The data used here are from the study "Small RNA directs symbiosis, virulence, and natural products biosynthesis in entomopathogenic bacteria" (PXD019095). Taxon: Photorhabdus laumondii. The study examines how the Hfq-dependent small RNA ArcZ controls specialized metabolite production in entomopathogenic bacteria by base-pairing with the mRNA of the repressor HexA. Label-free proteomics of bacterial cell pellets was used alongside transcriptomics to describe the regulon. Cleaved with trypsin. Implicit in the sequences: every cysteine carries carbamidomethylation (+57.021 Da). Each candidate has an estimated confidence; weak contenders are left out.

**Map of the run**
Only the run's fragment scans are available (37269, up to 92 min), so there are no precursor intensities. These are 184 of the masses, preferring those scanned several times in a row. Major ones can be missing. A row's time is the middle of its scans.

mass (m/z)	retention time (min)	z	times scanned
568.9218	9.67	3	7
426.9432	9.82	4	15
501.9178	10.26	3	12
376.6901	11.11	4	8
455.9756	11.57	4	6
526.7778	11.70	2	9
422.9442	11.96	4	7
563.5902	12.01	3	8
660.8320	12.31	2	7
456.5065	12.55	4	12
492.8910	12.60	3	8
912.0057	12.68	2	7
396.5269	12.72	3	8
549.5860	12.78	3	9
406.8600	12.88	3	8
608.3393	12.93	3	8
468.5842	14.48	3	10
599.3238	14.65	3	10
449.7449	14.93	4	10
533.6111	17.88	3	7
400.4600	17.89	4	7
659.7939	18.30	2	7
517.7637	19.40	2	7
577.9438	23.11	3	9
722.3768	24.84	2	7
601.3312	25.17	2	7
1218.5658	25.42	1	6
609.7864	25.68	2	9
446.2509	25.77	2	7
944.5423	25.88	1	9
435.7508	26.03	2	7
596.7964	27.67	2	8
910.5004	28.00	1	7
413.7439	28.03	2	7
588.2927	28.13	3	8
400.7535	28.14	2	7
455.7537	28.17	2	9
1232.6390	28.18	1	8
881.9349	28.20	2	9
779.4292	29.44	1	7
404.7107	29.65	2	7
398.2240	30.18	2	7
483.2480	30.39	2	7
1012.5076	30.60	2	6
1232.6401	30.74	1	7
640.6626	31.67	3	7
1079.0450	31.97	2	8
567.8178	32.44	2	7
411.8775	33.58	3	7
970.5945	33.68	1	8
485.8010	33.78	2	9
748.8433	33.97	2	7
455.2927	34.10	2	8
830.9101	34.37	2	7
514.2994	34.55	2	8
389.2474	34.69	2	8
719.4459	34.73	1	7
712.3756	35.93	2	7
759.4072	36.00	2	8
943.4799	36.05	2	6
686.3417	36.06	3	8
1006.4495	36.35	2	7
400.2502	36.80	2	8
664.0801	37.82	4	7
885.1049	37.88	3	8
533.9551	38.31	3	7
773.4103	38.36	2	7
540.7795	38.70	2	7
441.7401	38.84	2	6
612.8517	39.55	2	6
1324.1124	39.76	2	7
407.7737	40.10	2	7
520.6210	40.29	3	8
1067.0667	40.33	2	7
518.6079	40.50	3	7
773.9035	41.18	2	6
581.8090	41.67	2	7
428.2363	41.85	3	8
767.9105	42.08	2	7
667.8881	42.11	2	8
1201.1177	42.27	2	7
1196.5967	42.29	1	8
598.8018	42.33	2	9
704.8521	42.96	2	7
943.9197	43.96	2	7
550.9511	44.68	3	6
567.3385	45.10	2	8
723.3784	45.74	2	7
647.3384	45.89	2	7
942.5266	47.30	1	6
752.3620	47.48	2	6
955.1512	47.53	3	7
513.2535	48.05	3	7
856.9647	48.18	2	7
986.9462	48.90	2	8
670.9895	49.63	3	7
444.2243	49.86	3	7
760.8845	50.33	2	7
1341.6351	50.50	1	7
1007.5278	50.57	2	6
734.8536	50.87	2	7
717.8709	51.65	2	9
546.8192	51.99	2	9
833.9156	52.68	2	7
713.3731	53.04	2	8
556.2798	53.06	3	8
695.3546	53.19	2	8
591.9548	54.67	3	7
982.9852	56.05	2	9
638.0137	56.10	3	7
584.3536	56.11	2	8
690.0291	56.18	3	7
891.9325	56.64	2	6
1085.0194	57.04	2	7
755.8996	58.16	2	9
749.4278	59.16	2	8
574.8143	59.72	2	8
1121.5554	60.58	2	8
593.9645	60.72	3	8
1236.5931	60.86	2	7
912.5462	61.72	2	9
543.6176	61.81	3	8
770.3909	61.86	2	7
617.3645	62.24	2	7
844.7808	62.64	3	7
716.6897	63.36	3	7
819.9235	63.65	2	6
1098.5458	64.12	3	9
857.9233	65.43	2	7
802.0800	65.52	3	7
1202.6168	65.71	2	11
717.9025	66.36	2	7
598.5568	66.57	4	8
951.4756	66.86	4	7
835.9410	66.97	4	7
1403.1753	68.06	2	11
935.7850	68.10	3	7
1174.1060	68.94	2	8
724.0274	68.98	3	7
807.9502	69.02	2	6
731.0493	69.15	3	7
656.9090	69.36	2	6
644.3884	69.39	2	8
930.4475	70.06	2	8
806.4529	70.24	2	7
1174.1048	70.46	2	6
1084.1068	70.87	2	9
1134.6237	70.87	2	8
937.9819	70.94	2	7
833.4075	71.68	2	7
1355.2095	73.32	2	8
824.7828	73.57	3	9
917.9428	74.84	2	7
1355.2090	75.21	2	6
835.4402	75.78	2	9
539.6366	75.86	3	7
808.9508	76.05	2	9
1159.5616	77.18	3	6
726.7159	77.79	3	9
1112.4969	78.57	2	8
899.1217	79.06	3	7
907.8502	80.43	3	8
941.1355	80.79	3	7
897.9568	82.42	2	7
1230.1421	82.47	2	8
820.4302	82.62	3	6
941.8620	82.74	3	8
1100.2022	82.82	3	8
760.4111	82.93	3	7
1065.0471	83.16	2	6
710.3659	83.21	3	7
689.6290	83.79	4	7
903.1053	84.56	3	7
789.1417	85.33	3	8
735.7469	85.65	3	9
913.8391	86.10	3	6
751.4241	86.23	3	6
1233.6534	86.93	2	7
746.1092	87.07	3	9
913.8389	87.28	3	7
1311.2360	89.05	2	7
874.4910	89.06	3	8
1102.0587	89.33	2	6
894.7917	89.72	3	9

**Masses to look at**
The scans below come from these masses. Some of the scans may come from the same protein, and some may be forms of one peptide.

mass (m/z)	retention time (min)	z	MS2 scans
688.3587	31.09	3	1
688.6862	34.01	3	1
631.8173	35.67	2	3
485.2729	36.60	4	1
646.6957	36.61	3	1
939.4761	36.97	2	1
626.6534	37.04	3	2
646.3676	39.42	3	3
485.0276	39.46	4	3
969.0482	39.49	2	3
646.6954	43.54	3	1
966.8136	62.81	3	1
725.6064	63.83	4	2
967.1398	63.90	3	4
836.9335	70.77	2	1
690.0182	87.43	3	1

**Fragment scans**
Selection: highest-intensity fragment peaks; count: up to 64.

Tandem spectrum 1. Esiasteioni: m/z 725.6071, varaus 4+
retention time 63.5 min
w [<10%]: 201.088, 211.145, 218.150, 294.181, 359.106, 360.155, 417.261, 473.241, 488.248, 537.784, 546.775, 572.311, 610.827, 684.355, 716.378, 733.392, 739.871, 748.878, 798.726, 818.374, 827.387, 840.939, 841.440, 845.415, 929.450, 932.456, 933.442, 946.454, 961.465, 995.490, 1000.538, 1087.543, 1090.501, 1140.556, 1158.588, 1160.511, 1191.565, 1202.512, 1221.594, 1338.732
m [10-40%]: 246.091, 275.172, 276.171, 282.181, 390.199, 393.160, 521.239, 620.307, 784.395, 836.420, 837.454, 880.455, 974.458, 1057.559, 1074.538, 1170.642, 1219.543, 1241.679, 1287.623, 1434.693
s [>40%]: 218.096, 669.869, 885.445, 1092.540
Peak annotations:
- 218.150: y2
- 275.172: y3
- 390.199: y4
- 521.239: y5
- 620.307: y6
- 733.392: y7
- 880.455: y8
- 995.490: y9
- 1092.540: y10
- 546.775: y10^2
- 610.827: y11^2
- 684.355: y12^2
- 748.878: y13^2
- 784.395: y14^2
- 840.939: y15^2
- 798.726: y21^3
- 836.420: y22^3
- 885.445: y23^3
- 246.091: b2
- 393.160: b3
- 961.465: b8
- 1090.501: b9
- 1219.543: b10
- 1140.556: b19^2
- 1074.538: y10-18
- 739.871: y13-18^2
- 1202.512: b10-17
- 218.096: a2
- 201.088: int(AE)
- 276.171: int(FK)
- 360.155: int(PDF)
- 417.261: int(FIR)
- 473.241: int(PDFI)
- 488.248: int(FKPD)
- 572.311: int(PDFIV)
- 841.440: y15^2 isotope
Candidate: NMFIRPSDEELAEFKPDFIVMN(deam)GAK
Probability correct: 99%
Source protein: Phosphoenolpyruvate carboxykinase (ATP) (pckA, Q7NA45)

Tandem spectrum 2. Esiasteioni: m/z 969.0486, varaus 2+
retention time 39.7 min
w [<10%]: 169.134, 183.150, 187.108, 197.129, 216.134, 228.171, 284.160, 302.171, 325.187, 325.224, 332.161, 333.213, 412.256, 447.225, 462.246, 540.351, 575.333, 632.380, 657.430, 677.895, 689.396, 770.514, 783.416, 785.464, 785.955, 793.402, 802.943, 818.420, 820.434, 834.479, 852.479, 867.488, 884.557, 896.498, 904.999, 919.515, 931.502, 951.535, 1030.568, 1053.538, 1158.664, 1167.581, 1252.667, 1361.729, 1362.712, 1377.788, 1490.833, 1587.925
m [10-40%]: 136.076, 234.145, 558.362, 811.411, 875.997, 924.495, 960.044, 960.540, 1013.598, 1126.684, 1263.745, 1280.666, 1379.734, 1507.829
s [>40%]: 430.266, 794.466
Peak annotations:
- 234.145: y2
- 333.213: y3
- 430.266: y4
- 558.362: y5
- 657.430: y6
- 770.514: y7
- 884.557: y8
- 1013.598: y9
- 1126.684: y10
- 1263.745: y11
- 632.380: y11^2
- 1377.788: y12
- 689.396: y12^2
- 1587.925: y14
- 794.466: y14^2
- 875.997: y15^2
- 919.515: y16^2
- 187.108: b2
- 447.225: b4
- 811.411: b7
- 924.495: b8
- 1053.538: b9
- 1167.581: b10
- 1280.666: b11
- 1379.734: b12
- 1507.829: b13
- 802.943: b14^2
- 852.479: b15^2
- 216.134: y2-18
- 412.256: y4-18
- 540.351: y5-18
- 785.464: y14-18^2
- 785.955: y14-17^2
- 867.488: y15-17^2
- 332.161: b3-18
- 793.402: b7-18
- 1361.729: b12-18
- 1362.712: b12-17
- 783.416: a7
- 896.498: a8
- 1252.667: a11
- 960.044: precursor-18^2
- 960.540: precursor-17^2
- 169.134: int(PV-28)
- 197.129: int(PV)
- 228.171: int(VK)
- 284.160: int(PVS)
- 325.187: int(PIN)
- 325.224: int(VKP)
- 462.246: int(PINH)
- 575.333: int(PINHI)
- 136.076: imm(Y)
Candidate: VSYPINHIENIVKPVSK
Probability correct: 99%
Source protein: Phosphoenolpyruvate carboxykinase (ATP) (pckA, Q7NA45)

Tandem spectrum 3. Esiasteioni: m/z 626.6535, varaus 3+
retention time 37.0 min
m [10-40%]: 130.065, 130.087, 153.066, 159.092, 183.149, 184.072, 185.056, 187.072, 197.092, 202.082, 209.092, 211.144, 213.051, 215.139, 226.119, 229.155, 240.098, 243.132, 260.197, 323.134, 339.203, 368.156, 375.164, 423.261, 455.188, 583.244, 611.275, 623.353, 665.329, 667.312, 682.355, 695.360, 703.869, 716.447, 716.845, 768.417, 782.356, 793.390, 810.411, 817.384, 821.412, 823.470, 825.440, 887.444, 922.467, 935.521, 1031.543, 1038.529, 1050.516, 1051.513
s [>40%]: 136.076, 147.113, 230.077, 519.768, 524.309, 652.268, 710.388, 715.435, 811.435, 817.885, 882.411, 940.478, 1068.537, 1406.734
Peak annotations:
- 147.113: y1
- 260.197: y2
- 423.261: y3
- 524.309: y4
- 710.388: y5
- 811.435: y6
- 940.478: y7
- 1068.537: y8
- 1406.734: y11
- 703.869: y11^2
- 230.077: b2
- 682.355: b6
- 810.411: b7
- 130.087: y1-17
- 922.467: y7-18
- 1051.513: y8-17
- 695.360: y11-17^2
- 213.051: b2-17
- 455.188: b4-17
- 665.329: b6-17
- 793.390: b7-17
- 202.082: a2
- 183.149: int(PL-28)
- 211.144: int(PL)
- 339.203: int(PLQ)
- 136.076: imm(Y)
- 159.092: imm(W)
Candidate: NDNKPLQQETWTYLK
Probability correct: 99%
Source protein: Phosphoenolpyruvate carboxykinase (ATP) (pckA, Q7NA45)

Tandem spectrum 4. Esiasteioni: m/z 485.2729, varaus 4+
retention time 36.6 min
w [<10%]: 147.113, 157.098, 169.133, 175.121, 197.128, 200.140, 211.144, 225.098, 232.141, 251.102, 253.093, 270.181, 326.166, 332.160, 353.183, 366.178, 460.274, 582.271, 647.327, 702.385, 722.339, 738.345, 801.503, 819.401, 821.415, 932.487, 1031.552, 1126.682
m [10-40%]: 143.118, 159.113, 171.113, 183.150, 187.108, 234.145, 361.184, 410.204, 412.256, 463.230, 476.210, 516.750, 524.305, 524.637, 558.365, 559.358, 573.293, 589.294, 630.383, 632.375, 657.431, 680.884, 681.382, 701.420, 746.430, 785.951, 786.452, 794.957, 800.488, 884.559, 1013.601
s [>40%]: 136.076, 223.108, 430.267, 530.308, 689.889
Against scan 2, the neutral mass is about 0.98 Da heavier. Recurring here: scan 2's y2, y4, y5, y6, y8, y9, y10 and y11^2. Moved by the same mass, divided by the ion's charge: that scan's y12^2 to 689.889, y14^2 to 794.957.
Peak annotations:
- 147.113: y1
- 234.145: y2
- 430.267: y4
- 558.365: y5
- 657.431: y6
- 884.559: y8
- 1013.601: y9
- 1126.682: y10
- 632.375: y11^2
- 689.889: y12^2
- 746.430: y13^2
- 794.957: y14^2
- 530.308: y14^3
- 187.108: b2
- 412.256: y4-18
- 680.884: y12-18^2
- 681.382: y12-17^2
- 785.951: y14-18^2
- 786.452: y14-17^2
- 332.160: b3-18
- 159.113: a2
- 169.133: int(PV-28)
- 183.150: int(PI-28)
- 197.128: int(PV)
- 211.144: int(PI)
- 223.108: int(SY-28)
- 225.098: int(N(deam)H-28)
- 251.102: int(SY)
- 253.093: int(N(deam)H)
- 326.166: int(PIN(deam))
- 366.178: int(IN(deam)H)
- 463.230: int(PIN(deam)H)
- 136.076: imm(Y)
Candidate: VSYPIN(deam)HIENIVKPVSK
Probability correct: 98%
Source protein: Phosphoenolpyruvate carboxykinase (ATP) (pckA, Q7NA45)

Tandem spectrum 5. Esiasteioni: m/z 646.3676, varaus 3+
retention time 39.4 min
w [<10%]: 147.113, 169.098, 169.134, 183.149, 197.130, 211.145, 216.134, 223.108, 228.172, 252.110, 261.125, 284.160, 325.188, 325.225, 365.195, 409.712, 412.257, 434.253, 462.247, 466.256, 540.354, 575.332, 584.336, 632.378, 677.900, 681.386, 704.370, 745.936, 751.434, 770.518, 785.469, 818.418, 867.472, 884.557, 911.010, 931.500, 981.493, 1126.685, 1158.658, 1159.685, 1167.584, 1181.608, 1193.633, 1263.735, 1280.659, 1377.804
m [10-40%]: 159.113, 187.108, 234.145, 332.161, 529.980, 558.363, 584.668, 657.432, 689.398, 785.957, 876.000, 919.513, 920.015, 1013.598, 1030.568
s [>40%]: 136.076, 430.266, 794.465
The same neutral mass as scan 2, in a different charge state and at about the same time. Shared peaks include scan 2's y9, y10, y11, y11^2, y12^2, y14^2, y15^2 and y16^2.
Peak annotations:
- 147.113: y1
- 234.145: y2
- 430.266: y4
- 558.363: y5
- 657.432: y6
- 770.518: y7
- 884.557: y8
- 1013.598: y9
- 1126.685: y10
- 1263.735: y11
- 632.378: y11^2
- 689.398: y12^2
- 745.936: y13^2
- 794.465: y14^2
- 529.980: y14^3
- 876.000: y15^2
- 584.336: y15^3
- 919.513: y16^2
- 187.108: b2
- 1167.584: b10
- 1280.659: b11
- 216.134: y2-18
- 412.257: y4-18
- 540.354: y5-18
- 785.469: y14-18^2
- 785.957: y14-17^2
- 911.010: y16-17^2
- 169.098: b2-18
- 332.161: b3-18
- 159.113: a2
- 169.134: int(PV-28)
- 183.149: int(PI-28)
- 197.130: int(PV)
- 211.145: int(PI)
- 228.172: int(VK)
- 252.110: int(NH)
- 261.125: int(YP)
- 284.160: int(PVS)
- 325.188: int(PIN)
- 325.225: int(VKP)
- 365.195: int(INH)
- 462.247: int(PINH)
- 575.332: int(PINHI)
- 704.370: int(PINHIE)
- 136.076: imm(Y)
- 584.668: y15^3 isotope
- 920.015: y16^2 isotope
Candidate: VSYPINHIENIVKPVSK
Probability correct: 99%
Source protein: Phosphoenolpyruvate carboxykinase (ATP) (pckA, Q7NA45)

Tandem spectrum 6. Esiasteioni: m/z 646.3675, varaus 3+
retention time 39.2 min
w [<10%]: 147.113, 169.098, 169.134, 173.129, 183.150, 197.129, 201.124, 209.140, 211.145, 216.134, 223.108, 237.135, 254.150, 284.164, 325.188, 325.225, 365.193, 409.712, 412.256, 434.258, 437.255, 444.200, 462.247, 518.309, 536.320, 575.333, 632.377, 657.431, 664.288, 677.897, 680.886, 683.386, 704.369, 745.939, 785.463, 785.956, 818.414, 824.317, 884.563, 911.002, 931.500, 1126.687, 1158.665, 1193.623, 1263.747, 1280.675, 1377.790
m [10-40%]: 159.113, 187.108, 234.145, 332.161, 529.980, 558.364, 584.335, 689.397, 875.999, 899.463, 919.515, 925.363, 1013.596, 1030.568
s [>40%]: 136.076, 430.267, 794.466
The same precursor as scan 5 and at about the same time. Recurring here: that scan's y11^2, y12^2, y13^2, y14^2, y14^3, y15^2, y15^3 and y16^2.
Peak annotations:
- 147.113: y1
- 234.145: y2
- 430.267: y4
- 558.364: y5
- 657.431: y6
- 884.563: y8
- 1013.596: y9
- 1126.687: y10
- 1263.747: y11
- 632.377: y11^2
- 1377.790: y12
- 689.397: y12^2
- 745.939: y13^2
- 794.466: y14^2
- 529.980: y14^3
- 875.999: y15^2
- 584.335: y15^3
- 919.515: y16^2
- 187.108: b2
- 1280.675: b11
- 216.134: y2-18
- 412.256: y4-18
- 680.886: y12-17^2
- 785.463: y14-18^2
- 785.956: y14-17^2
- 911.002: y16-17^2
- 169.098: b2-18
- 332.161: b3-18
- 159.113: a2
- 169.134: int(PV-28)
- 183.150: int(PI-28)
- 197.129: int(PV)
- 211.145: int(PI)
- 284.164: int(PVS)
- 325.188: int(PIN)
- 325.225: int(VKP)
- 365.193: int(INH)
- 462.247: int(PINH)
- 575.333: int(PINHI)
- 704.369: int(PINHIE)
- 136.076: imm(Y)
Candidate: VSYPINHIENIVKPVSK
Probability correct: 99%
Source protein: Phosphoenolpyruvate carboxykinase (ATP) (pckA, Q7NA45)
Probable co-eluting peptide: HVVTVFTDITCGYCHK [z=3] - b2 237.135, b4 437.255, y3 444.200, b5 536.320, y5 664.288, b6 683.386, y6 824.317, b8 899.463, y7 925.363

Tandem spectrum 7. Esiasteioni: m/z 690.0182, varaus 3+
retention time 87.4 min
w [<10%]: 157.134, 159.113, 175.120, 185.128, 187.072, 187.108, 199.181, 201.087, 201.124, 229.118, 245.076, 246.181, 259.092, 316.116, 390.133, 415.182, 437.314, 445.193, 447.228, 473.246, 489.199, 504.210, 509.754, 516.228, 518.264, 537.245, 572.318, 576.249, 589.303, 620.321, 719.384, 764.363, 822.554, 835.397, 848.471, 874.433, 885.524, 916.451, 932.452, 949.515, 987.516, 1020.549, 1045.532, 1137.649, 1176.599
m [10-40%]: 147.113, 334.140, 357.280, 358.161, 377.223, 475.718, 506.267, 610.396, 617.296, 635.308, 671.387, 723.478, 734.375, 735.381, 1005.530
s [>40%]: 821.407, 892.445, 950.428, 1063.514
Peak annotations:
- 147.113: y1
- 246.181: y2
- 377.223: y3
- 506.267: y4
- 635.308: y5
- 734.375: y6
- 821.407: y7
- 892.445: y8
- 1005.530: y9
- 504.210: b4
- 617.296: b5
- 764.363: b6
- 835.397: b7
- 950.428: b8
- 475.718: b8^2
- 1063.514: b9
- 1176.599: b10
- 874.433: y8-18
- 987.516: y9-18
- 589.303: a5
- 157.134: int(LA-28)
- 159.113: int(SV-28)
- 185.128: int(LA)
- 187.072: int(AD)
- 187.108: int(SV)
- 201.124: int(DL-28)
- 229.118: int(DL)
- 245.076: int(DE)
- 259.092: int(EE)
- 334.140: int(FAD)
- 358.161: int(DEI)
- 390.133: int(EEM)
- 445.193: int(SVEE)
- 447.228: int(IFAD)
- 489.199: int(VEEM)
Candidate: MKDEIFADLLASVEEMVK
Probability correct: 99%
Source protein: Helix-turn-helix domain-containing protein (GPY51_22925, A0A6L9JQE8)
Probable co-eluting peptide: ASKPLLIVAEDVEGEALATLVVNTM(ox)R [z=4] - y1 175.120, y4 537.245, b6 610.396, b7 723.478, y6 735.381, b8 822.554, y7 848.471, y8 949.515, y9 1020.549, b11 1137.649

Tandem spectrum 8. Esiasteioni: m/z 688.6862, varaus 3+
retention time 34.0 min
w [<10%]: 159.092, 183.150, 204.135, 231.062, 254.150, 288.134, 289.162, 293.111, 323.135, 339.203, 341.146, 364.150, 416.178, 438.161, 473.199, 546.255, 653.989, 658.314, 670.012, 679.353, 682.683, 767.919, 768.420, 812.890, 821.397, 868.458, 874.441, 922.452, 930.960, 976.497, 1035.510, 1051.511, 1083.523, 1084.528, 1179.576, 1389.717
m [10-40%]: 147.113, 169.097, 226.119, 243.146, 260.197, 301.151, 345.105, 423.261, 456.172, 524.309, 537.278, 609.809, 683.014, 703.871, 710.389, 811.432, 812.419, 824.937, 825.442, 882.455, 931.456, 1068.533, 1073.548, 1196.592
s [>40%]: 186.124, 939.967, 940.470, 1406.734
Relative to scan 3, the neutral mass is about 186.10 Da heavier. Shared peaks include scan 3's y2, y3, y4, y5, y6, y8, y11 and y11^2. Shifted by that mass: that scan's b2 to 416.178 (b4 here), b6 to 868.458 (b8 here).
Peak annotations:
- 147.113: y1
- 260.197: y2
- 423.261: y3
- 524.309: y4
- 710.389: y5
- 811.432: y6
- 1068.533: y8
- 1196.592: y9
- 1406.734: y11
- 703.871: y11^2
- 767.919: y12^2
- 824.937: y13^2
- 882.455: y14^2
- 939.967: y15^2
- 186.124: b2
- 301.151: b3
- 416.178: b4
- 658.314: b6
- 868.458: b8
- 821.397: b14^2
- 1051.511: y8-17
- 1179.576: y9-17
- 1389.717: y11-17
- 930.960: y15-18^2
- 931.456: y15-17^2
- 169.097: b2-17
- 812.890: b14-17^2
- 682.683: precursor-18^3
- 683.014: precursor-17^3
- 231.062: int(N(deam)D)
- 243.146: int(NK)
- 288.134: int(TW)
- 339.203: int(PLQ)
- 345.105: int(N(deam)DN)
- 473.199: int(KN(deam)DN)
- 159.092: imm(W)
- 768.420: y12^2 isotope
- 825.442: y13^2 isotope
- 940.470: y15^2 isotope
Candidate: GKN(deam)DNKPLQQETWTYLK
Probability correct: 98%
Source protein: Phosphoenolpyruvate carboxykinase (ATP) (pckA, Q7NA45)

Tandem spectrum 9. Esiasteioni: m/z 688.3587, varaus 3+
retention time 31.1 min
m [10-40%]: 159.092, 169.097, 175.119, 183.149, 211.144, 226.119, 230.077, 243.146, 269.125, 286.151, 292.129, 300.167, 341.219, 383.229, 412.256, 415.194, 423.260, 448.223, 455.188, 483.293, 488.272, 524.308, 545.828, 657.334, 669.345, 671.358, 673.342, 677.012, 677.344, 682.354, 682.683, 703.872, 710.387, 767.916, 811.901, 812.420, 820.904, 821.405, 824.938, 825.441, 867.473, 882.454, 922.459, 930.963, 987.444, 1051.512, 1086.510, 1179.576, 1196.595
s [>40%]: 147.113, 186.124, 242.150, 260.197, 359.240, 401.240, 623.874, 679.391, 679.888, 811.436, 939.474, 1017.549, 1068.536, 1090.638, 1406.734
Compared with scan 8, this peptide measures about 0.98 Da lighter. The peaks in common include scan 8's y6, y8, y9, y11, y11^2, y12^2, y13^2 and y14^2. Shifted by that mass, divided by the ion's charge: that scan's b3 to 300.167, b4 to 415.194, b6 to 657.334, b8 to 867.473, b14^2 to 820.904.
Peak annotations:
- 147.113: y1
- 260.197: y2
- 423.260: y3
- 524.308: y4
- 710.387: y5
- 811.436: y6
- 1068.536: y8
- 1196.595: y9
- 1406.734: y11
- 703.872: y11^2
- 767.916: y12^2
- 824.938: y13^2
- 882.454: y14^2
- 939.474: y15^2
- 669.345: y16^3
- 186.124: b2
- 300.167: b3
- 415.194: b4
- 657.334: b6
- 867.473: b8
- 677.344: b12^2
- 820.904: b14^2
- 1051.512: y8-17
- 1179.576: y9-17
- 930.963: y15-17^2
- 169.097: b2-17
- 811.901: b14-18^2
- 682.354: precursor-18^3
- 682.683: precursor-17^3
- 183.149: int(PL-28)
- 211.144: int(PL)
- 230.077: int(ND)
- 242.150: int(LQ)
- 243.146: int(KN)
- 159.092: imm(W)
- 821.405: b14^2 isotope
- 825.441: y13^2 isotope
Candidate: GKNDNKPLQQETWTYLK
Probability correct: 99%
Source protein: Phosphoenolpyruvate carboxykinase (ATP) (pckA, Q7NA45)

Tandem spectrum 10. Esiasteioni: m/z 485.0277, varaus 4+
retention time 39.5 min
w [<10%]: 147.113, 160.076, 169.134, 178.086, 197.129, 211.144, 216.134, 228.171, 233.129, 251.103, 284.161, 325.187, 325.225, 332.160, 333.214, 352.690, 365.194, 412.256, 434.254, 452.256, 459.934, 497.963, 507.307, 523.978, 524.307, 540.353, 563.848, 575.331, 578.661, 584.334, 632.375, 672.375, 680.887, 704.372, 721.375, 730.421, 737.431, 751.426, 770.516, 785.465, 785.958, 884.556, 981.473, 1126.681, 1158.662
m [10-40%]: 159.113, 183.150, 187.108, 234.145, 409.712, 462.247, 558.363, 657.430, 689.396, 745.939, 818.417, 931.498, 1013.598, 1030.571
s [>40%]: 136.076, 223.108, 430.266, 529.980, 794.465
Same neutral mass as scan 5, at another charge and at about the same time. Shared peaks include scan 5's y9, y10, y11^2, y12^2, y13^2, y14^2, y14^3 and y15^3.
Peak annotations:
- 147.113: y1
- 234.145: y2
- 333.214: y3
- 430.266: y4
- 558.363: y5
- 657.430: y6
- 770.516: y7
- 884.556: y8
- 1013.598: y9
- 507.307: y9^2
- 1126.681: y10
- 563.848: y10^2
- 632.375: y11^2
- 689.396: y12^2
- 459.934: y12^3
- 745.939: y13^2
- 794.465: y14^2
- 529.980: y14^3
- 584.334: y15^3
- 187.108: b2
- 216.134: y2-18
- 412.256: y4-18
- 540.353: y5-18
- 680.887: y12-17^2
- 737.431: y13-17^2
- 785.465: y14-18^2
- 785.958: y14-17^2
- 332.160: b3-18
- 159.113: a2
- 169.134: int(PV-28)
- 183.150: int(PI-28)
- 197.129: int(PV)
- 211.144: int(PI)
- 223.108: int(SY-28)
- 228.171: int(VK)
- 251.103: int(SY)
- 284.161: int(PVS)
- 325.187: int(PIN)
- 325.225: int(VKP)
- 365.194: int(INH)
- 462.247: int(PINH)
- 575.331: int(PINHI)
- 704.372: int(PINHIE)
- 136.076: imm(Y)
Candidate: VSYPINHIENIVKPVSK
Probability correct: 99%
Source protein: Phosphoenolpyruvate carboxykinase (ATP) (pckA, Q7NA45)

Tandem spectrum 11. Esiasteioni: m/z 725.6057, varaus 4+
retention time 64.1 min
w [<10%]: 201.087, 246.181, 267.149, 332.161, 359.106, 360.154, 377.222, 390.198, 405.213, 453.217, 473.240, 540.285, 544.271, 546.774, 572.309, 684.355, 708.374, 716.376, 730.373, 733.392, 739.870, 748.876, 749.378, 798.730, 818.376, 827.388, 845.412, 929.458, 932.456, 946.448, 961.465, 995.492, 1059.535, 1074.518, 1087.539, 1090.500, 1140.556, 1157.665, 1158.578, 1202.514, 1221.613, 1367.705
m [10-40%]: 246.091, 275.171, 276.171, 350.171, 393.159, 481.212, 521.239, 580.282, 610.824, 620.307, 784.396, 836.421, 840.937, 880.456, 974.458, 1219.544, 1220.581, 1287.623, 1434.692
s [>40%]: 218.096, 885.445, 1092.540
Same precursor as scan 1. The peaks in common include that scan's y11^2, y12^2, y13^2, y14^2, y15^2, y21^3, y22^3 and y23^3.
Peak annotations:
- 275.171: y3
- 390.198: y4
- 521.239: y5
- 620.307: y6
- 733.392: y7
- 880.456: y8
- 995.492: y9
- 1092.540: y10
- 546.774: y10^2
- 610.824: y11^2
- 1367.705: y12
- 684.355: y12^2
- 748.876: y13^2
- 784.396: y14^2
- 840.937: y15^2
- 798.730: y21^3
- 836.421: y22^3
- 885.445: y23^3
- 246.091: b2
- 393.159: b3
- 961.465: b8
- 1090.500: b9
- 1219.544: b10
- 1140.556: b19^2
- 739.870: y13-18^2
- 1202.514: b10-17
- 218.096: a2
- 201.087: int(AE)
- 276.171: int(FK)
- 360.154: int(PDF)
- 405.213: int(EFK)
- 473.240: int(PDFI)
- 572.309: int(PDFIV)
- 749.378: y13^2 isotope
Candidate: NMFIRPSDEELAEFKPDFIVMN(deam)GAK
Probability correct: 98%
Source protein: Phosphoenolpyruvate carboxykinase (ATP) (pckA, Q7NA45)

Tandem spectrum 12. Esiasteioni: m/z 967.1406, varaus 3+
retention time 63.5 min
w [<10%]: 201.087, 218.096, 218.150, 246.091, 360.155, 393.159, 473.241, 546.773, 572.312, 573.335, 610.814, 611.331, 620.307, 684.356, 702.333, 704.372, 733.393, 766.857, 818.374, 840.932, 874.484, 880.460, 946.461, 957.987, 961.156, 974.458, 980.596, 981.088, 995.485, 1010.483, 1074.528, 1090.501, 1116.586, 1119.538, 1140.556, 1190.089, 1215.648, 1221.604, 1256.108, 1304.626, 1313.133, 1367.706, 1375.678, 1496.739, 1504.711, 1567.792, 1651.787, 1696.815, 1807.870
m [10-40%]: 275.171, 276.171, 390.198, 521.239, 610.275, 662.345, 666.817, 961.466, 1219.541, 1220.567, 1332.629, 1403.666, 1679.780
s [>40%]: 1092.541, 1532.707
Same neutral mass as scan 1, in a different charge state and at about the same time. Recurring here: scan 1's y6, y7, y8, y9, y10, y10^2, y12^2 and y15^2.
Peak annotations:
- 218.150: y2
- 275.171: y3
- 390.198: y4
- 521.239: y5
- 620.307: y6
- 733.393: y7
- 880.460: y8
- 995.485: y9
- 1092.541: y10
- 546.773: y10^2
- 1367.706: y12
- 684.356: y12^2
- 1496.739: y13
- 1567.792: y14
- 840.932: y15^2
- 1119.538: y20^2
- 246.091: b2
- 393.159: b3
- 662.345: b5
- 961.466: b8
- 1090.501: b9
- 1219.541: b10
- 610.275: b10^2
- 1332.629: b11
- 666.817: b11^2
- 1403.666: b12
- 702.333: b12^2
- 1532.707: b13
- 766.857: b13^2
- 1679.780: b14
- 1807.870: b15
- 1010.483: b17^2
- 1140.556: b19^2
- 1190.089: b20^2
- 1313.133: b22^2
- 1074.528: y10-18
- 218.096: a2
- 1304.626: a11
- 1375.678: a12
- 1504.711: a13
- 1651.787: a14
- 201.087: int(AE)
- 276.171: int(FK)
- 360.155: int(PDF)
- 473.241: int(PDFI)
- 572.312: int(PDFIV)
Candidate: NMFIRPSDEELAEFKPDFIVMN(deam)GAK
Probability correct: 99%
Source protein: Phosphoenolpyruvate carboxykinase (ATP) (pckA, Q7NA45)

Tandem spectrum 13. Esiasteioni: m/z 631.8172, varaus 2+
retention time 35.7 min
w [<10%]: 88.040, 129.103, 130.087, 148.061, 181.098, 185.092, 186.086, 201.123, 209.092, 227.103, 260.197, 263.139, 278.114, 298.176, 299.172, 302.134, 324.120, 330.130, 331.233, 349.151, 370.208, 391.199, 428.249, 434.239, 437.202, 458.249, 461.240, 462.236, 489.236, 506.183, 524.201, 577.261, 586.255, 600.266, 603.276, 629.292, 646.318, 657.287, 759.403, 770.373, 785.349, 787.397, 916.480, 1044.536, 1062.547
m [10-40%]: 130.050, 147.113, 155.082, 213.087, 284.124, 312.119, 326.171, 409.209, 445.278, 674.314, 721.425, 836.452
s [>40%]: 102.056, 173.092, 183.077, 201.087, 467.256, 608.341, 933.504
Peak annotations:
- 147.113: y1
- 260.197: y2
- 331.233: y3
- 445.278: y4
- 608.341: y5
- 721.425: y6
- 836.452: y7
- 933.504: y8
- 467.256: y8^2
- 1062.547: y9
- 201.087: b2
- 330.130: b3
- 129.103: y1-18
- 130.087: y1-17
- 428.249: y4-17
- 916.480: y8-17
- 458.249: y8-18^2
- 1044.536: y9-18
- 183.077: b2-18
- 312.119: b3-18
- 524.201: b5-18
- 102.056: a1
- 173.092: a2
- 302.134: a3
- 185.092: int(PD-28)
- 186.086: int(NA)
- 209.092: int(EP-18)
- 213.087: int(PD)
- 227.103: int(EP)
- 278.114: int(YN)
- 299.172: int(NAI)
- 326.171: int(PDI)
- 349.151: int(YNA)
- 391.199: int(IYN)
- 462.236: int(IYNA)
- 489.236: int(PDIY)
- 603.276: int(PDIYN)
- 674.314: int(PDIYNA)
- 88.040: imm(D)
Candidate: EAEPDIYNAIK
Probability correct: 99%
Source protein: Phosphoenolpyruvate carboxykinase (ATP) (pckA, Q7NA45)

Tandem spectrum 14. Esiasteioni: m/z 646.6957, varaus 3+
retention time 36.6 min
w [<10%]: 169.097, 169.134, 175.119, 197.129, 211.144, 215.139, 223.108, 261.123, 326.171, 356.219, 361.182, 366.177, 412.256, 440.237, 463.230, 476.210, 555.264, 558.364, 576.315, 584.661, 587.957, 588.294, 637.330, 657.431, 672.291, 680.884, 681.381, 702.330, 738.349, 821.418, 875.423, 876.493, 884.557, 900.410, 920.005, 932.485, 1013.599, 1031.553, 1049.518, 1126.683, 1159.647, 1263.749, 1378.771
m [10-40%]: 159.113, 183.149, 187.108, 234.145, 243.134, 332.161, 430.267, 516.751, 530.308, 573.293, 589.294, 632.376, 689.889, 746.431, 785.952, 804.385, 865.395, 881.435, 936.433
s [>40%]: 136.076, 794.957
The same neutral mass as scan 4, in a different charge state and at about the same time. Recurring here: that scan's y8, y9, y10, y11^2, y12^2, y13^2, y14^2 and y14^3.
Peak annotations:
- 234.145: y2
- 430.267: y4
- 558.364: y5
- 657.431: y6
- 884.557: y8
- 1013.599: y9
- 1126.683: y10
- 1263.749: y11
- 632.376: y11^2
- 1378.771: y12
- 689.889: y12^2
- 746.431: y13^2
- 794.957: y14^2
- 530.308: y14^3
- 876.493: y15^2
- 584.661: y15^3
- 920.005: y16^2
- 187.108: b2
- 412.256: y4-18
- 680.884: y12-18^2
- 681.381: y12-17^2
- 785.952: y14-18^2
- 169.097: b2-18
- 332.161: b3-18
- 159.113: a2
- 169.134: int(PV-28)
- 183.149: int(PI-28)
- 197.129: int(PV)
- 211.144: int(PI)
- 215.139: int(IE-28)
- 243.134: int(IE)
- 261.123: int(YP)
- 326.171: int(PIN(deam))
- 366.177: int(IN(deam)H)
- 463.230: int(PIN(deam)H)
- 576.315: int(PIN(deam)HI)
- 136.076: imm(Y)
Candidate: VSYPIN(deam)HIENIVKPVSK
Probability correct: 99%
Source protein: Phosphoenolpyruvate carboxykinase (ATP) (pckA, Q7NA45)

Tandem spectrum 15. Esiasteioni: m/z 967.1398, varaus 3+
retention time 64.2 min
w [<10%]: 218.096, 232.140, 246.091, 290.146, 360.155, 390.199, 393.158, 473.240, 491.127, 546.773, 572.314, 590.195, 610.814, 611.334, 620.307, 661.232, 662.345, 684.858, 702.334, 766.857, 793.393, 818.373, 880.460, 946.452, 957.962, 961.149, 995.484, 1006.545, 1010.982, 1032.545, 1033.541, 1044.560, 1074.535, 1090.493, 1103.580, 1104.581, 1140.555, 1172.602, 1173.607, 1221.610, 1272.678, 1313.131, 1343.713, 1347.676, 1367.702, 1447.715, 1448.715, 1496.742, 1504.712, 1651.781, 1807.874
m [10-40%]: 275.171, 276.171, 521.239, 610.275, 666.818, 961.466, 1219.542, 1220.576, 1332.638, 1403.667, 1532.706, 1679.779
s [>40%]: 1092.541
Same neutral mass as scan 1, at another charge. The peaks in common include scan 1's y3, y4, y5, y6, y8, y9, y10 and y10^2.
Peak annotations:
- 275.171: y3
- 390.199: y4
- 521.239: y5
- 620.307: y6
- 880.460: y8
- 995.484: y9
- 1092.541: y10
- 546.773: y10^2
- 1367.702: y12
- 1496.742: y13
- 246.091: b2
- 393.158: b3
- 662.345: b5
- 1090.493: b9
- 1219.542: b10
- 610.275: b10^2
- 1332.638: b11
- 666.818: b11^2
- 1403.667: b12
- 702.334: b12^2
- 1532.706: b13
- 766.857: b13^2
- 1679.779: b14
- 1807.874: b15
- 1140.555: b19^2
- 1313.131: b22^2
- 1074.535: y10-18
- 218.096: a2
- 1504.712: a13
- 1651.781: a14
- 276.171: int(FK)
- 360.155: int(PDF)
- 473.240: int(PDFI)
- 572.314: int(PDFIV)
Candidate: NMFIRPSDEELAEFKPDFIVMN(deam)GAK
Probability correct: 99%
Source protein: Phosphoenolpyruvate carboxykinase (ATP) (pckA, Q7NA45)

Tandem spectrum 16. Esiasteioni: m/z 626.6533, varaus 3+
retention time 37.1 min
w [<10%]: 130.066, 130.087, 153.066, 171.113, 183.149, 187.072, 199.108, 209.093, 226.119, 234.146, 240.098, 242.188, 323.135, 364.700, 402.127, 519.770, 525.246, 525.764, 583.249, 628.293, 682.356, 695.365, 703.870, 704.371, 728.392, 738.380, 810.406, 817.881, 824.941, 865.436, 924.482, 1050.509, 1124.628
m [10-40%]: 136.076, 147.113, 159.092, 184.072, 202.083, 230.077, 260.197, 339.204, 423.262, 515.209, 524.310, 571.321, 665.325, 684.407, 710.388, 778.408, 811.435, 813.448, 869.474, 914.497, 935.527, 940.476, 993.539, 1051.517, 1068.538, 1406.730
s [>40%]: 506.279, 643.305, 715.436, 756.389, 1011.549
Same precursor as scan 3 and at about the same time. The peaks in common include scan 3's y3, y4, y5, y6, y7, y8, y11 and y11^2.
Peak annotations:
- 147.113: y1
- 260.197: y2
- 423.262: y3
- 524.310: y4
- 710.388: y5
- 811.435: y6
- 940.476: y7
- 1068.538: y8
- 1406.730: y11
- 703.870: y11^2
- 824.941: y13^2
- 230.077: b2
- 682.356: b6
- 810.406: b7
- 130.087: y1-17
- 1051.517: y8-17
- 665.325: b6-17
- 202.083: a2
- 339.204: int(PLQ)
- 136.076: imm(Y)
- 159.092: imm(W)
- 704.371: y11^2 isotope
Candidate: NDNKPLQQETWTYLK
Probability correct: 99%
Source protein: Phosphoenolpyruvate carboxykinase (ATP) (pckA, Q7NA45)
Probable co-eluting peptide: IKDGGGDILPTELSHISK [z=3] - y2 234.146, b2 242.188, y5 571.321, b7 643.305, y6 684.407, b8 756.389, y7 813.448, b9 869.474, y8 914.497, y9 1011.549, y10 1124.628

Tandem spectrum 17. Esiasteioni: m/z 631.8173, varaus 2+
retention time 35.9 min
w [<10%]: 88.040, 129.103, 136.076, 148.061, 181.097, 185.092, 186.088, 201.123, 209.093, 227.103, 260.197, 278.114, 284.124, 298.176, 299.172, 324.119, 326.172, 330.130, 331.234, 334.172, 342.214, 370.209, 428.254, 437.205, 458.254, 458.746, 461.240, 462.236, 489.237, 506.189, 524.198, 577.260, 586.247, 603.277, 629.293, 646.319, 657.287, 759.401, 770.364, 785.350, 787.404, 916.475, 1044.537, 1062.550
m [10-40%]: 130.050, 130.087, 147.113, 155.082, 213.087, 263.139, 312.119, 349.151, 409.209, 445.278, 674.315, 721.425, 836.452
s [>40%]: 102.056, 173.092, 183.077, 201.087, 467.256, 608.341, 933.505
Same precursor as scan 13 and at about the same time. The peaks in common include scan 13's y3, y4, y5, y6, y7, y8, y8^2 and y9.
Peak annotations:
- 147.113: y1
- 260.197: y2
- 331.234: y3
- 445.278: y4
- 608.341: y5
- 721.425: y6
- 836.452: y7
- 933.505: y8
- 467.256: y8^2
- 1062.550: y9
- 201.087: b2
- 330.130: b3
- 129.103: y1-18
- 130.087: y1-17
- 428.254: y4-17
- 916.475: y8-17
- 458.254: y8-18^2
- 458.746: y8-17^2
- 1044.537: y9-18
- 183.077: b2-18
- 312.119: b3-18
- 524.198: b5-18
- 102.056: a1
- 173.092: a2
- 185.092: int(PD-28)
- 186.088: int(NA)
- 209.093: int(EP-18)
- 213.087: int(PD)
- 227.103: int(EP)
- 278.114: int(YN)
- 299.172: int(NAI)
- 326.172: int(PDI)
- 349.151: int(YNA)
- 462.236: int(IYNA)
- 489.237: int(PDIY)
- 603.277: int(PDIYN)
- 674.315: int(PDIYNA)
- 88.040: imm(D)
- 136.076: imm(Y)
Candidate: EAEPDIYNAIK
Probability correct: 99%
Source protein: Phosphoenolpyruvate carboxykinase (ATP) (pckA, Q7NA45)

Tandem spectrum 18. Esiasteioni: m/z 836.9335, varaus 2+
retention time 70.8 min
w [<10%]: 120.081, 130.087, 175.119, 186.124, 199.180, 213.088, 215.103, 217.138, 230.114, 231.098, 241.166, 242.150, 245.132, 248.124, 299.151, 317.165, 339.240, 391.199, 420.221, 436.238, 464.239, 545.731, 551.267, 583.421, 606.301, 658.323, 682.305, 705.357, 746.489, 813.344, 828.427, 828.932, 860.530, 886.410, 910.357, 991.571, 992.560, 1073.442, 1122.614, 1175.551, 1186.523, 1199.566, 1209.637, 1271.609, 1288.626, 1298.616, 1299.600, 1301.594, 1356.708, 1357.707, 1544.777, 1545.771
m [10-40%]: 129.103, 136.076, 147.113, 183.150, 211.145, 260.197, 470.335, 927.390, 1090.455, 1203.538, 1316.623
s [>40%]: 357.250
Peak annotations:
- 147.113: y1
- 260.197: y2
- 357.250: y3
- 470.335: y4
- 583.421: y5
- 746.489: y6
- 860.530: y7
- 991.571: y8
- 1122.614: y9
- 1209.637: y10
- 1356.708: y11
- 1544.777: y13
- 186.124: b2
- 317.165: b3
- 551.267: b5
- 682.305: b6
- 813.344: b7
- 927.390: b8
- 1090.455: b9
- 545.731: b9^2
- 1203.538: b10
- 1316.623: b11
- 129.103: y1-18
- 130.087: y1-17
- 339.240: y3-18
- 299.151: b3-18
- 910.357: b8-17
- 1298.616: b11-18
- 1299.600: b11-17
- 1175.551: a10
- 1288.626: a11
- 828.427: precursor-17^2
- 183.150: int(LP-28)
- 211.145: int(LP)
- 391.199: int(NYL)
- 120.081: imm(F)
- 136.076: imm(Y)
- 828.932: precursor-17^2 isotope
- 992.560: y8 isotope
- 1357.707: y11 isotope
- 1545.771: y13 isotope
Candidate: KGMFSMMNYLLPLK
Probability correct: 99%
Source protein: Phosphoenolpyruvate carboxykinase (ATP) (pckA, Q7NA45)

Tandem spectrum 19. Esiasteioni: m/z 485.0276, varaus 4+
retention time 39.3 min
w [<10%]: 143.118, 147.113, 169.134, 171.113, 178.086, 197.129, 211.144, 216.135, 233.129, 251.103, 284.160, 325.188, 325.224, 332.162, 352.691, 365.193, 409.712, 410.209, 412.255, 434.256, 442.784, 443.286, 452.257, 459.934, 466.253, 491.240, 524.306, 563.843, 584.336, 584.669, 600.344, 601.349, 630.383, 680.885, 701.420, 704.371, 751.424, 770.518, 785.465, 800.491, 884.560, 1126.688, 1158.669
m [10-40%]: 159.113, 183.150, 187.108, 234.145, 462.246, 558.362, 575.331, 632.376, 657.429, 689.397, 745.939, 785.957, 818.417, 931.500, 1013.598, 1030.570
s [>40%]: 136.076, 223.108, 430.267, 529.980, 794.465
The same neutral mass as scan 5, in a different charge state and at about the same time. The peaks in common include scan 5's y9, y10, y11^2, y12^2, y13^2, y14^2, y14^3 and y15^3.
Peak annotations:
- 147.113: y1
- 234.145: y2
- 430.267: y4
- 558.362: y5
- 657.429: y6
- 770.518: y7
- 884.560: y8
- 442.784: y8^2
- 1013.598: y9
- 1126.688: y10
- 563.843: y10^2
- 632.376: y11^2
- 689.397: y12^2
- 459.934: y12^3
- 745.939: y13^2
- 794.465: y14^2
- 529.980: y14^3
- 584.336: y15^3
- 187.108: b2
- 216.135: y2-18
- 412.255: y4-18
- 680.885: y12-17^2
- 785.465: y14-18^2
- 785.957: y14-17^2
- 332.162: b3-18
- 159.113: a2
- 169.134: int(PV-28)
- 183.150: int(PI-28)
- 197.129: int(PV)
- 211.144: int(PI)
- 223.108: int(SY-28)
- 251.103: int(SY)
- 284.160: int(PVS)
- 325.188: int(PIN)
- 325.224: int(VKP)
- 365.193: int(INH)
- 462.246: int(PINH)
- 575.331: int(PINHI)
- 704.371: int(PINHIE)
- 136.076: imm(Y)
- 584.669: y15^3 isotope
Candidate: VSYPINHIENIVKPVSK
Probability correct: 99%
Source protein: Phosphoenolpyruvate carboxykinase (ATP) (pckA, Q7NA45)

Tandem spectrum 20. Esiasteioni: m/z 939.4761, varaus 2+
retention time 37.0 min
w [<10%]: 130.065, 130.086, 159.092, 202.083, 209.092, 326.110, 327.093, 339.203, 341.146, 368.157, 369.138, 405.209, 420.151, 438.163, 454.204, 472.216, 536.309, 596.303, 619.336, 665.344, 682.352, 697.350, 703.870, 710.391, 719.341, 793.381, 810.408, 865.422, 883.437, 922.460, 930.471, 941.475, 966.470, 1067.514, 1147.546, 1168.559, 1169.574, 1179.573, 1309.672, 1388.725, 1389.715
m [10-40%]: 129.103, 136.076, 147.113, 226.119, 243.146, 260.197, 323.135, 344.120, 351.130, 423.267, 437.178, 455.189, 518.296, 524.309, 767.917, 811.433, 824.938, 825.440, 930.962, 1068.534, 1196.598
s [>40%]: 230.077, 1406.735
The same neutral mass as scan 16, at another charge and at about the same time. Shared peaks include that scan's y2, y4, y5, y6, y8, y11, y11^2 and y13^2.
Peak annotations:
- 147.113: y1
- 260.197: y2
- 524.309: y4
- 710.391: y5
- 811.433: y6
- 1068.534: y8
- 1196.598: y9
- 1309.672: y10
- 1406.735: y11
- 703.870: y11^2
- 767.917: y12^2
- 824.938: y13^2
- 230.077: b2
- 344.120: b3
- 472.216: b4
- 682.352: b6
- 810.408: b7
- 1067.514: b9
- 1168.559: b10
- 129.103: y1-18
- 130.086: y1-17
- 922.460: y7-18
- 1179.573: y9-17
- 1388.725: y11-18
- 1389.715: y11-17
- 326.110: b3-18
- 327.093: b3-17
- 454.204: b4-18
- 455.189: b4-17
- 793.381: b7-17
- 719.341: b12-18^2
- 202.083: a2
- 930.471: precursor-18^2
- 930.962: precursor-17^2
- 243.146: int(NK)
- 339.203: int(PLQ)
- 596.303: int(PLQQE)
- 697.350: int(PLQQET)
- 136.076: imm(Y)
- 159.092: imm(W)
- 825.440: y13^2 isotope
- 1169.574: b10 isotope
Candidate: NDNKPLQQETWTYLK
Probability correct: 99%
Source protein: Phosphoenolpyruvate carboxykinase (ATP) (pckA, Q7NA45)

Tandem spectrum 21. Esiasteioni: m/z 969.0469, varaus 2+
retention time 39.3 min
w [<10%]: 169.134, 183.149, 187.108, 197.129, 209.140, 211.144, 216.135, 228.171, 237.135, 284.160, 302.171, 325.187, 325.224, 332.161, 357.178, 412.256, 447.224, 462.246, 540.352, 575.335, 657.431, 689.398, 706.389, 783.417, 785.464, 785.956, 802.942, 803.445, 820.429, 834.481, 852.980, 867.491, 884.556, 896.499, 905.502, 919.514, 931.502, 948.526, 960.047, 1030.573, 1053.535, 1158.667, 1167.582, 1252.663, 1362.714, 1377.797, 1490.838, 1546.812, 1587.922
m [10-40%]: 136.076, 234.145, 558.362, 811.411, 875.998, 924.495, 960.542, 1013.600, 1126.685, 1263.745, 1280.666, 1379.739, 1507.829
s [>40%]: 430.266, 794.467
Same neutral mass as scan 6, at another charge and at about the same time. Recurring here: scan 6's y9, y10, y11, y12, y12^2, y14^2, y15^2 and y16^2.
Peak annotations:
- 234.145: y2
- 430.266: y4
- 558.362: y5
- 657.431: y6
- 884.556: y8
- 1013.600: y9
- 1126.685: y10
- 1263.745: y11
- 1377.797: y12
- 689.398: y12^2
- 1587.922: y14
- 794.467: y14^2
- 875.998: y15^2
- 919.514: y16^2
- 187.108: b2
- 447.224: b4
- 811.411: b7
- 924.495: b8
- 1053.535: b9
- 1167.582: b10
- 1280.666: b11
- 1379.739: b12
- 1507.829: b13
- 802.942: b14^2
- 216.135: y2-18
- 412.256: y4-18
- 540.352: y5-18
- 785.464: y14-18^2
- 785.956: y14-17^2
- 867.491: y15-17^2
- 332.161: b3-18
- 1362.714: b12-17
- 783.417: a7
- 896.499: a8
- 1252.663: a11
- 960.047: precursor-18^2
- 960.542: precursor-17^2
- 169.134: int(PV-28)
- 183.149: int(PI-28)
- 197.129: int(PV)
- 211.144: int(PI)
- 228.171: int(VK)
- 284.160: int(PVS)
- 325.187: int(PIN)
- 325.224: int(VKP)
- 357.178: int(IEN)
- 462.246: int(PINH)
- 575.335: int(PINHI)
- 136.076: imm(Y)
- 803.445: b14^2 isotope
Candidate: VSYPINHIENIVKPVSK
Probability correct: 99%
Source protein: Phosphoenolpyruvate carboxykinase (ATP) (pckA, Q7NA45)

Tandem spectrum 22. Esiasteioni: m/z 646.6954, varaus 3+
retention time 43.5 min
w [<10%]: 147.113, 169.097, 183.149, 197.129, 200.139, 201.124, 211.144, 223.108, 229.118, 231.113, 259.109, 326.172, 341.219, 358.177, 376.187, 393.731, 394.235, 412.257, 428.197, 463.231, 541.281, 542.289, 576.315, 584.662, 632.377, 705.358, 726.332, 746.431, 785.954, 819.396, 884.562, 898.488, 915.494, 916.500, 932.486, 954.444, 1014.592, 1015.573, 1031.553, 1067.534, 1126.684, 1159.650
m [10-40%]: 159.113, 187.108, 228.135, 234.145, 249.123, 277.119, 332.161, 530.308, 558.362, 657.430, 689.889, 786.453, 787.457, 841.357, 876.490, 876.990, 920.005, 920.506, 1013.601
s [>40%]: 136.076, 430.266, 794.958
Same precursor as scan 14, but 7 min later. Recurring here: that scan's y11^2, y12^2, y13^2, y14^2, y14^3, y15^2, y15^3 and y16^2.
Peak annotations:
- 147.113: y1
- 234.145: y2
- 430.266: y4
- 558.362: y5
- 657.430: y6
- 884.562: y8
- 1013.601: y9
- 1126.684: y10
- 632.377: y11^2
- 689.889: y12^2
- 746.431: y13^2
- 794.958: y14^2
- 530.308: y14^3
- 876.490: y15^2
- 584.662: y15^3
- 920.005: y16^2
- 187.108: b2
- 412.257: y4-18
- 785.954: y14-18^2
- 169.097: b2-18
- 332.161: b3-18
- 159.113: a2
- 183.149: int(PI-28)
- 197.129: int(PV)
- 200.139: int(NI-28)
- 201.124: int(IN(deam)-28)
- 211.144: int(PI)
- 228.135: int(NI)
- 229.118: int(IN(deam))
- 326.172: int(PIN(deam))
- 463.231: int(PIN(deam)H)
- 576.315: int(PIN(deam)HI)
- 705.358: int(PIN(deam)HIE)
- 136.076: imm(Y)
- 876.990: y15^2 isotope
- 920.506: y16^2 isotope
- 1014.592: y9 isotope
Candidate: VSYPIN(deam)HIENIVKPVSK
Probability correct: 99%
Source protein: Phosphoenolpyruvate carboxykinase (ATP) (pckA, Q7NA45)

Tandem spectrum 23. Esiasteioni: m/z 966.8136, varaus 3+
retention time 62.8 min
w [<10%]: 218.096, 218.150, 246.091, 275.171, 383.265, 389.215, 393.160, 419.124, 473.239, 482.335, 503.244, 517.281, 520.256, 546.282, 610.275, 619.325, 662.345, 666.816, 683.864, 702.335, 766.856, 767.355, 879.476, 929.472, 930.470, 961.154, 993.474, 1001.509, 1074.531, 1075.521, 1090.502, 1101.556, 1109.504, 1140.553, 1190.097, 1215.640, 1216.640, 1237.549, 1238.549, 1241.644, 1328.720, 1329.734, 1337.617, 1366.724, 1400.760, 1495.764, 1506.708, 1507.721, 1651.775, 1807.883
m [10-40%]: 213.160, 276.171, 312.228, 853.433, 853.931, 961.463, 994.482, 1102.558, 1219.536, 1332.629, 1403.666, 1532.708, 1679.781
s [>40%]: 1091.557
Against scan 11, the neutral mass is about 0.97 Da lighter. Shared peaks include that scan's b2, b3, b8, b9, b10, b19^2 and y3. Moved by the same mass: scan 11's y4 to 389.215, y5 to 520.256, y6 to 619.325, y8 to 879.476, y10 to 1091.557.
Peak annotations:
- 218.150: y2
- 275.171: y3
- 389.215: y4
- 520.256: y5
- 619.325: y6
- 879.476: y8
- 1091.557: y10
- 546.282: y10^2
- 1366.724: y12
- 683.864: y12^2
- 1495.764: y13
- 246.091: b2
- 393.160: b3
- 662.345: b5
- 961.463: b8
- 1090.502: b9
- 1219.536: b10
- 610.275: b10^2
- 1332.629: b11
- 666.816: b11^2
- 1403.666: b12
- 702.335: b12^2
- 1532.708: b13
- 766.856: b13^2
- 1679.781: b14
- 1807.883: b15
- 1140.553: b19^2
- 1190.097: b20^2
- 1074.531: y10-17
- 218.096: a2
- 1651.775: a14
- 276.171: int(FK)
- 473.239: int(PDFI)
- 767.355: b13^2 isotope
- 1075.521: y10-17 isotope
Candidate: NMFIRPSDEELAEFKPDFIVMNGAK
Probability correct: 99%
Source protein: Phosphoenolpyruvate carboxykinase (ATP) (pckA, Q7NA45)
Probable co-eluting peptide: IVVIGLVEDPDTYPMAAK [z=2] - b2 213.160, b3 312.228, b5 482.335, y5 517.281, y9 993.474, y11 1237.549, y14 1506.708

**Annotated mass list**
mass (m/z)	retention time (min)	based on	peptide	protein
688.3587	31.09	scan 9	GKNDNKPLQQETWTYLK	pckA
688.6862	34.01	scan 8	GKN(deam)DNKPLQQETWTYLK	pckA
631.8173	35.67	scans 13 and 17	EAEPDIYNAIK	pckA
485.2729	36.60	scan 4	VSYPIN(deam)HIENIVKPVSK	pckA
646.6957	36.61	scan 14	VSYPIN(deam)HIENIVKPVSK	pckA
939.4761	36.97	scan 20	NDNKPLQQETWTYLK	pckA
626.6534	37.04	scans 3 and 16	NDNKPLQQETWTYLK	pckA
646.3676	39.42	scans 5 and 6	VSYPINHIENIVKPVSK	pckA
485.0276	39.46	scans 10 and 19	VSYPINHIENIVKPVSK	pckA
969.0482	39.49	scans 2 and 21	VSYPINHIENIVKPVSK	pckA
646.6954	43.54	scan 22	VSYPIN(deam)HIENIVKPVSK	pckA
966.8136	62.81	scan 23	NMFIRPSDEELAEFKPDFIVMNGAK	pckA
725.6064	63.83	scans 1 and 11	NMFIRPSDEELAEFKPDFIVMN(deam)GAK	pckA
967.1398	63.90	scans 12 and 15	NMFIRPSDEELAEFKPDFIVMN(deam)GAK	pckA
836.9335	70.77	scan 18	KGMFSMMNYLLPLK	pckA
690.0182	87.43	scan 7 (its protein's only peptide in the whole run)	MKDEIFADLLASVEEMVK	Helix-turn-helix domain-containing protein (A0A6L9JQE8) (rests on one peptide)

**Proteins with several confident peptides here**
- Scans 1, 2, 3, 4, 5, 6, 8, 9, 10, 11, 12, 13, 14, 15, 16, 17, 18, 19, 20, 21, 22 and 23: 6 peptides of Phosphoenolpyruvate carboxykinase (ATP) (pckA, Q7NA45). These scans cover residues 89-105, 149-173, 212-225, 294-304 and 333-349 of its 539 residues.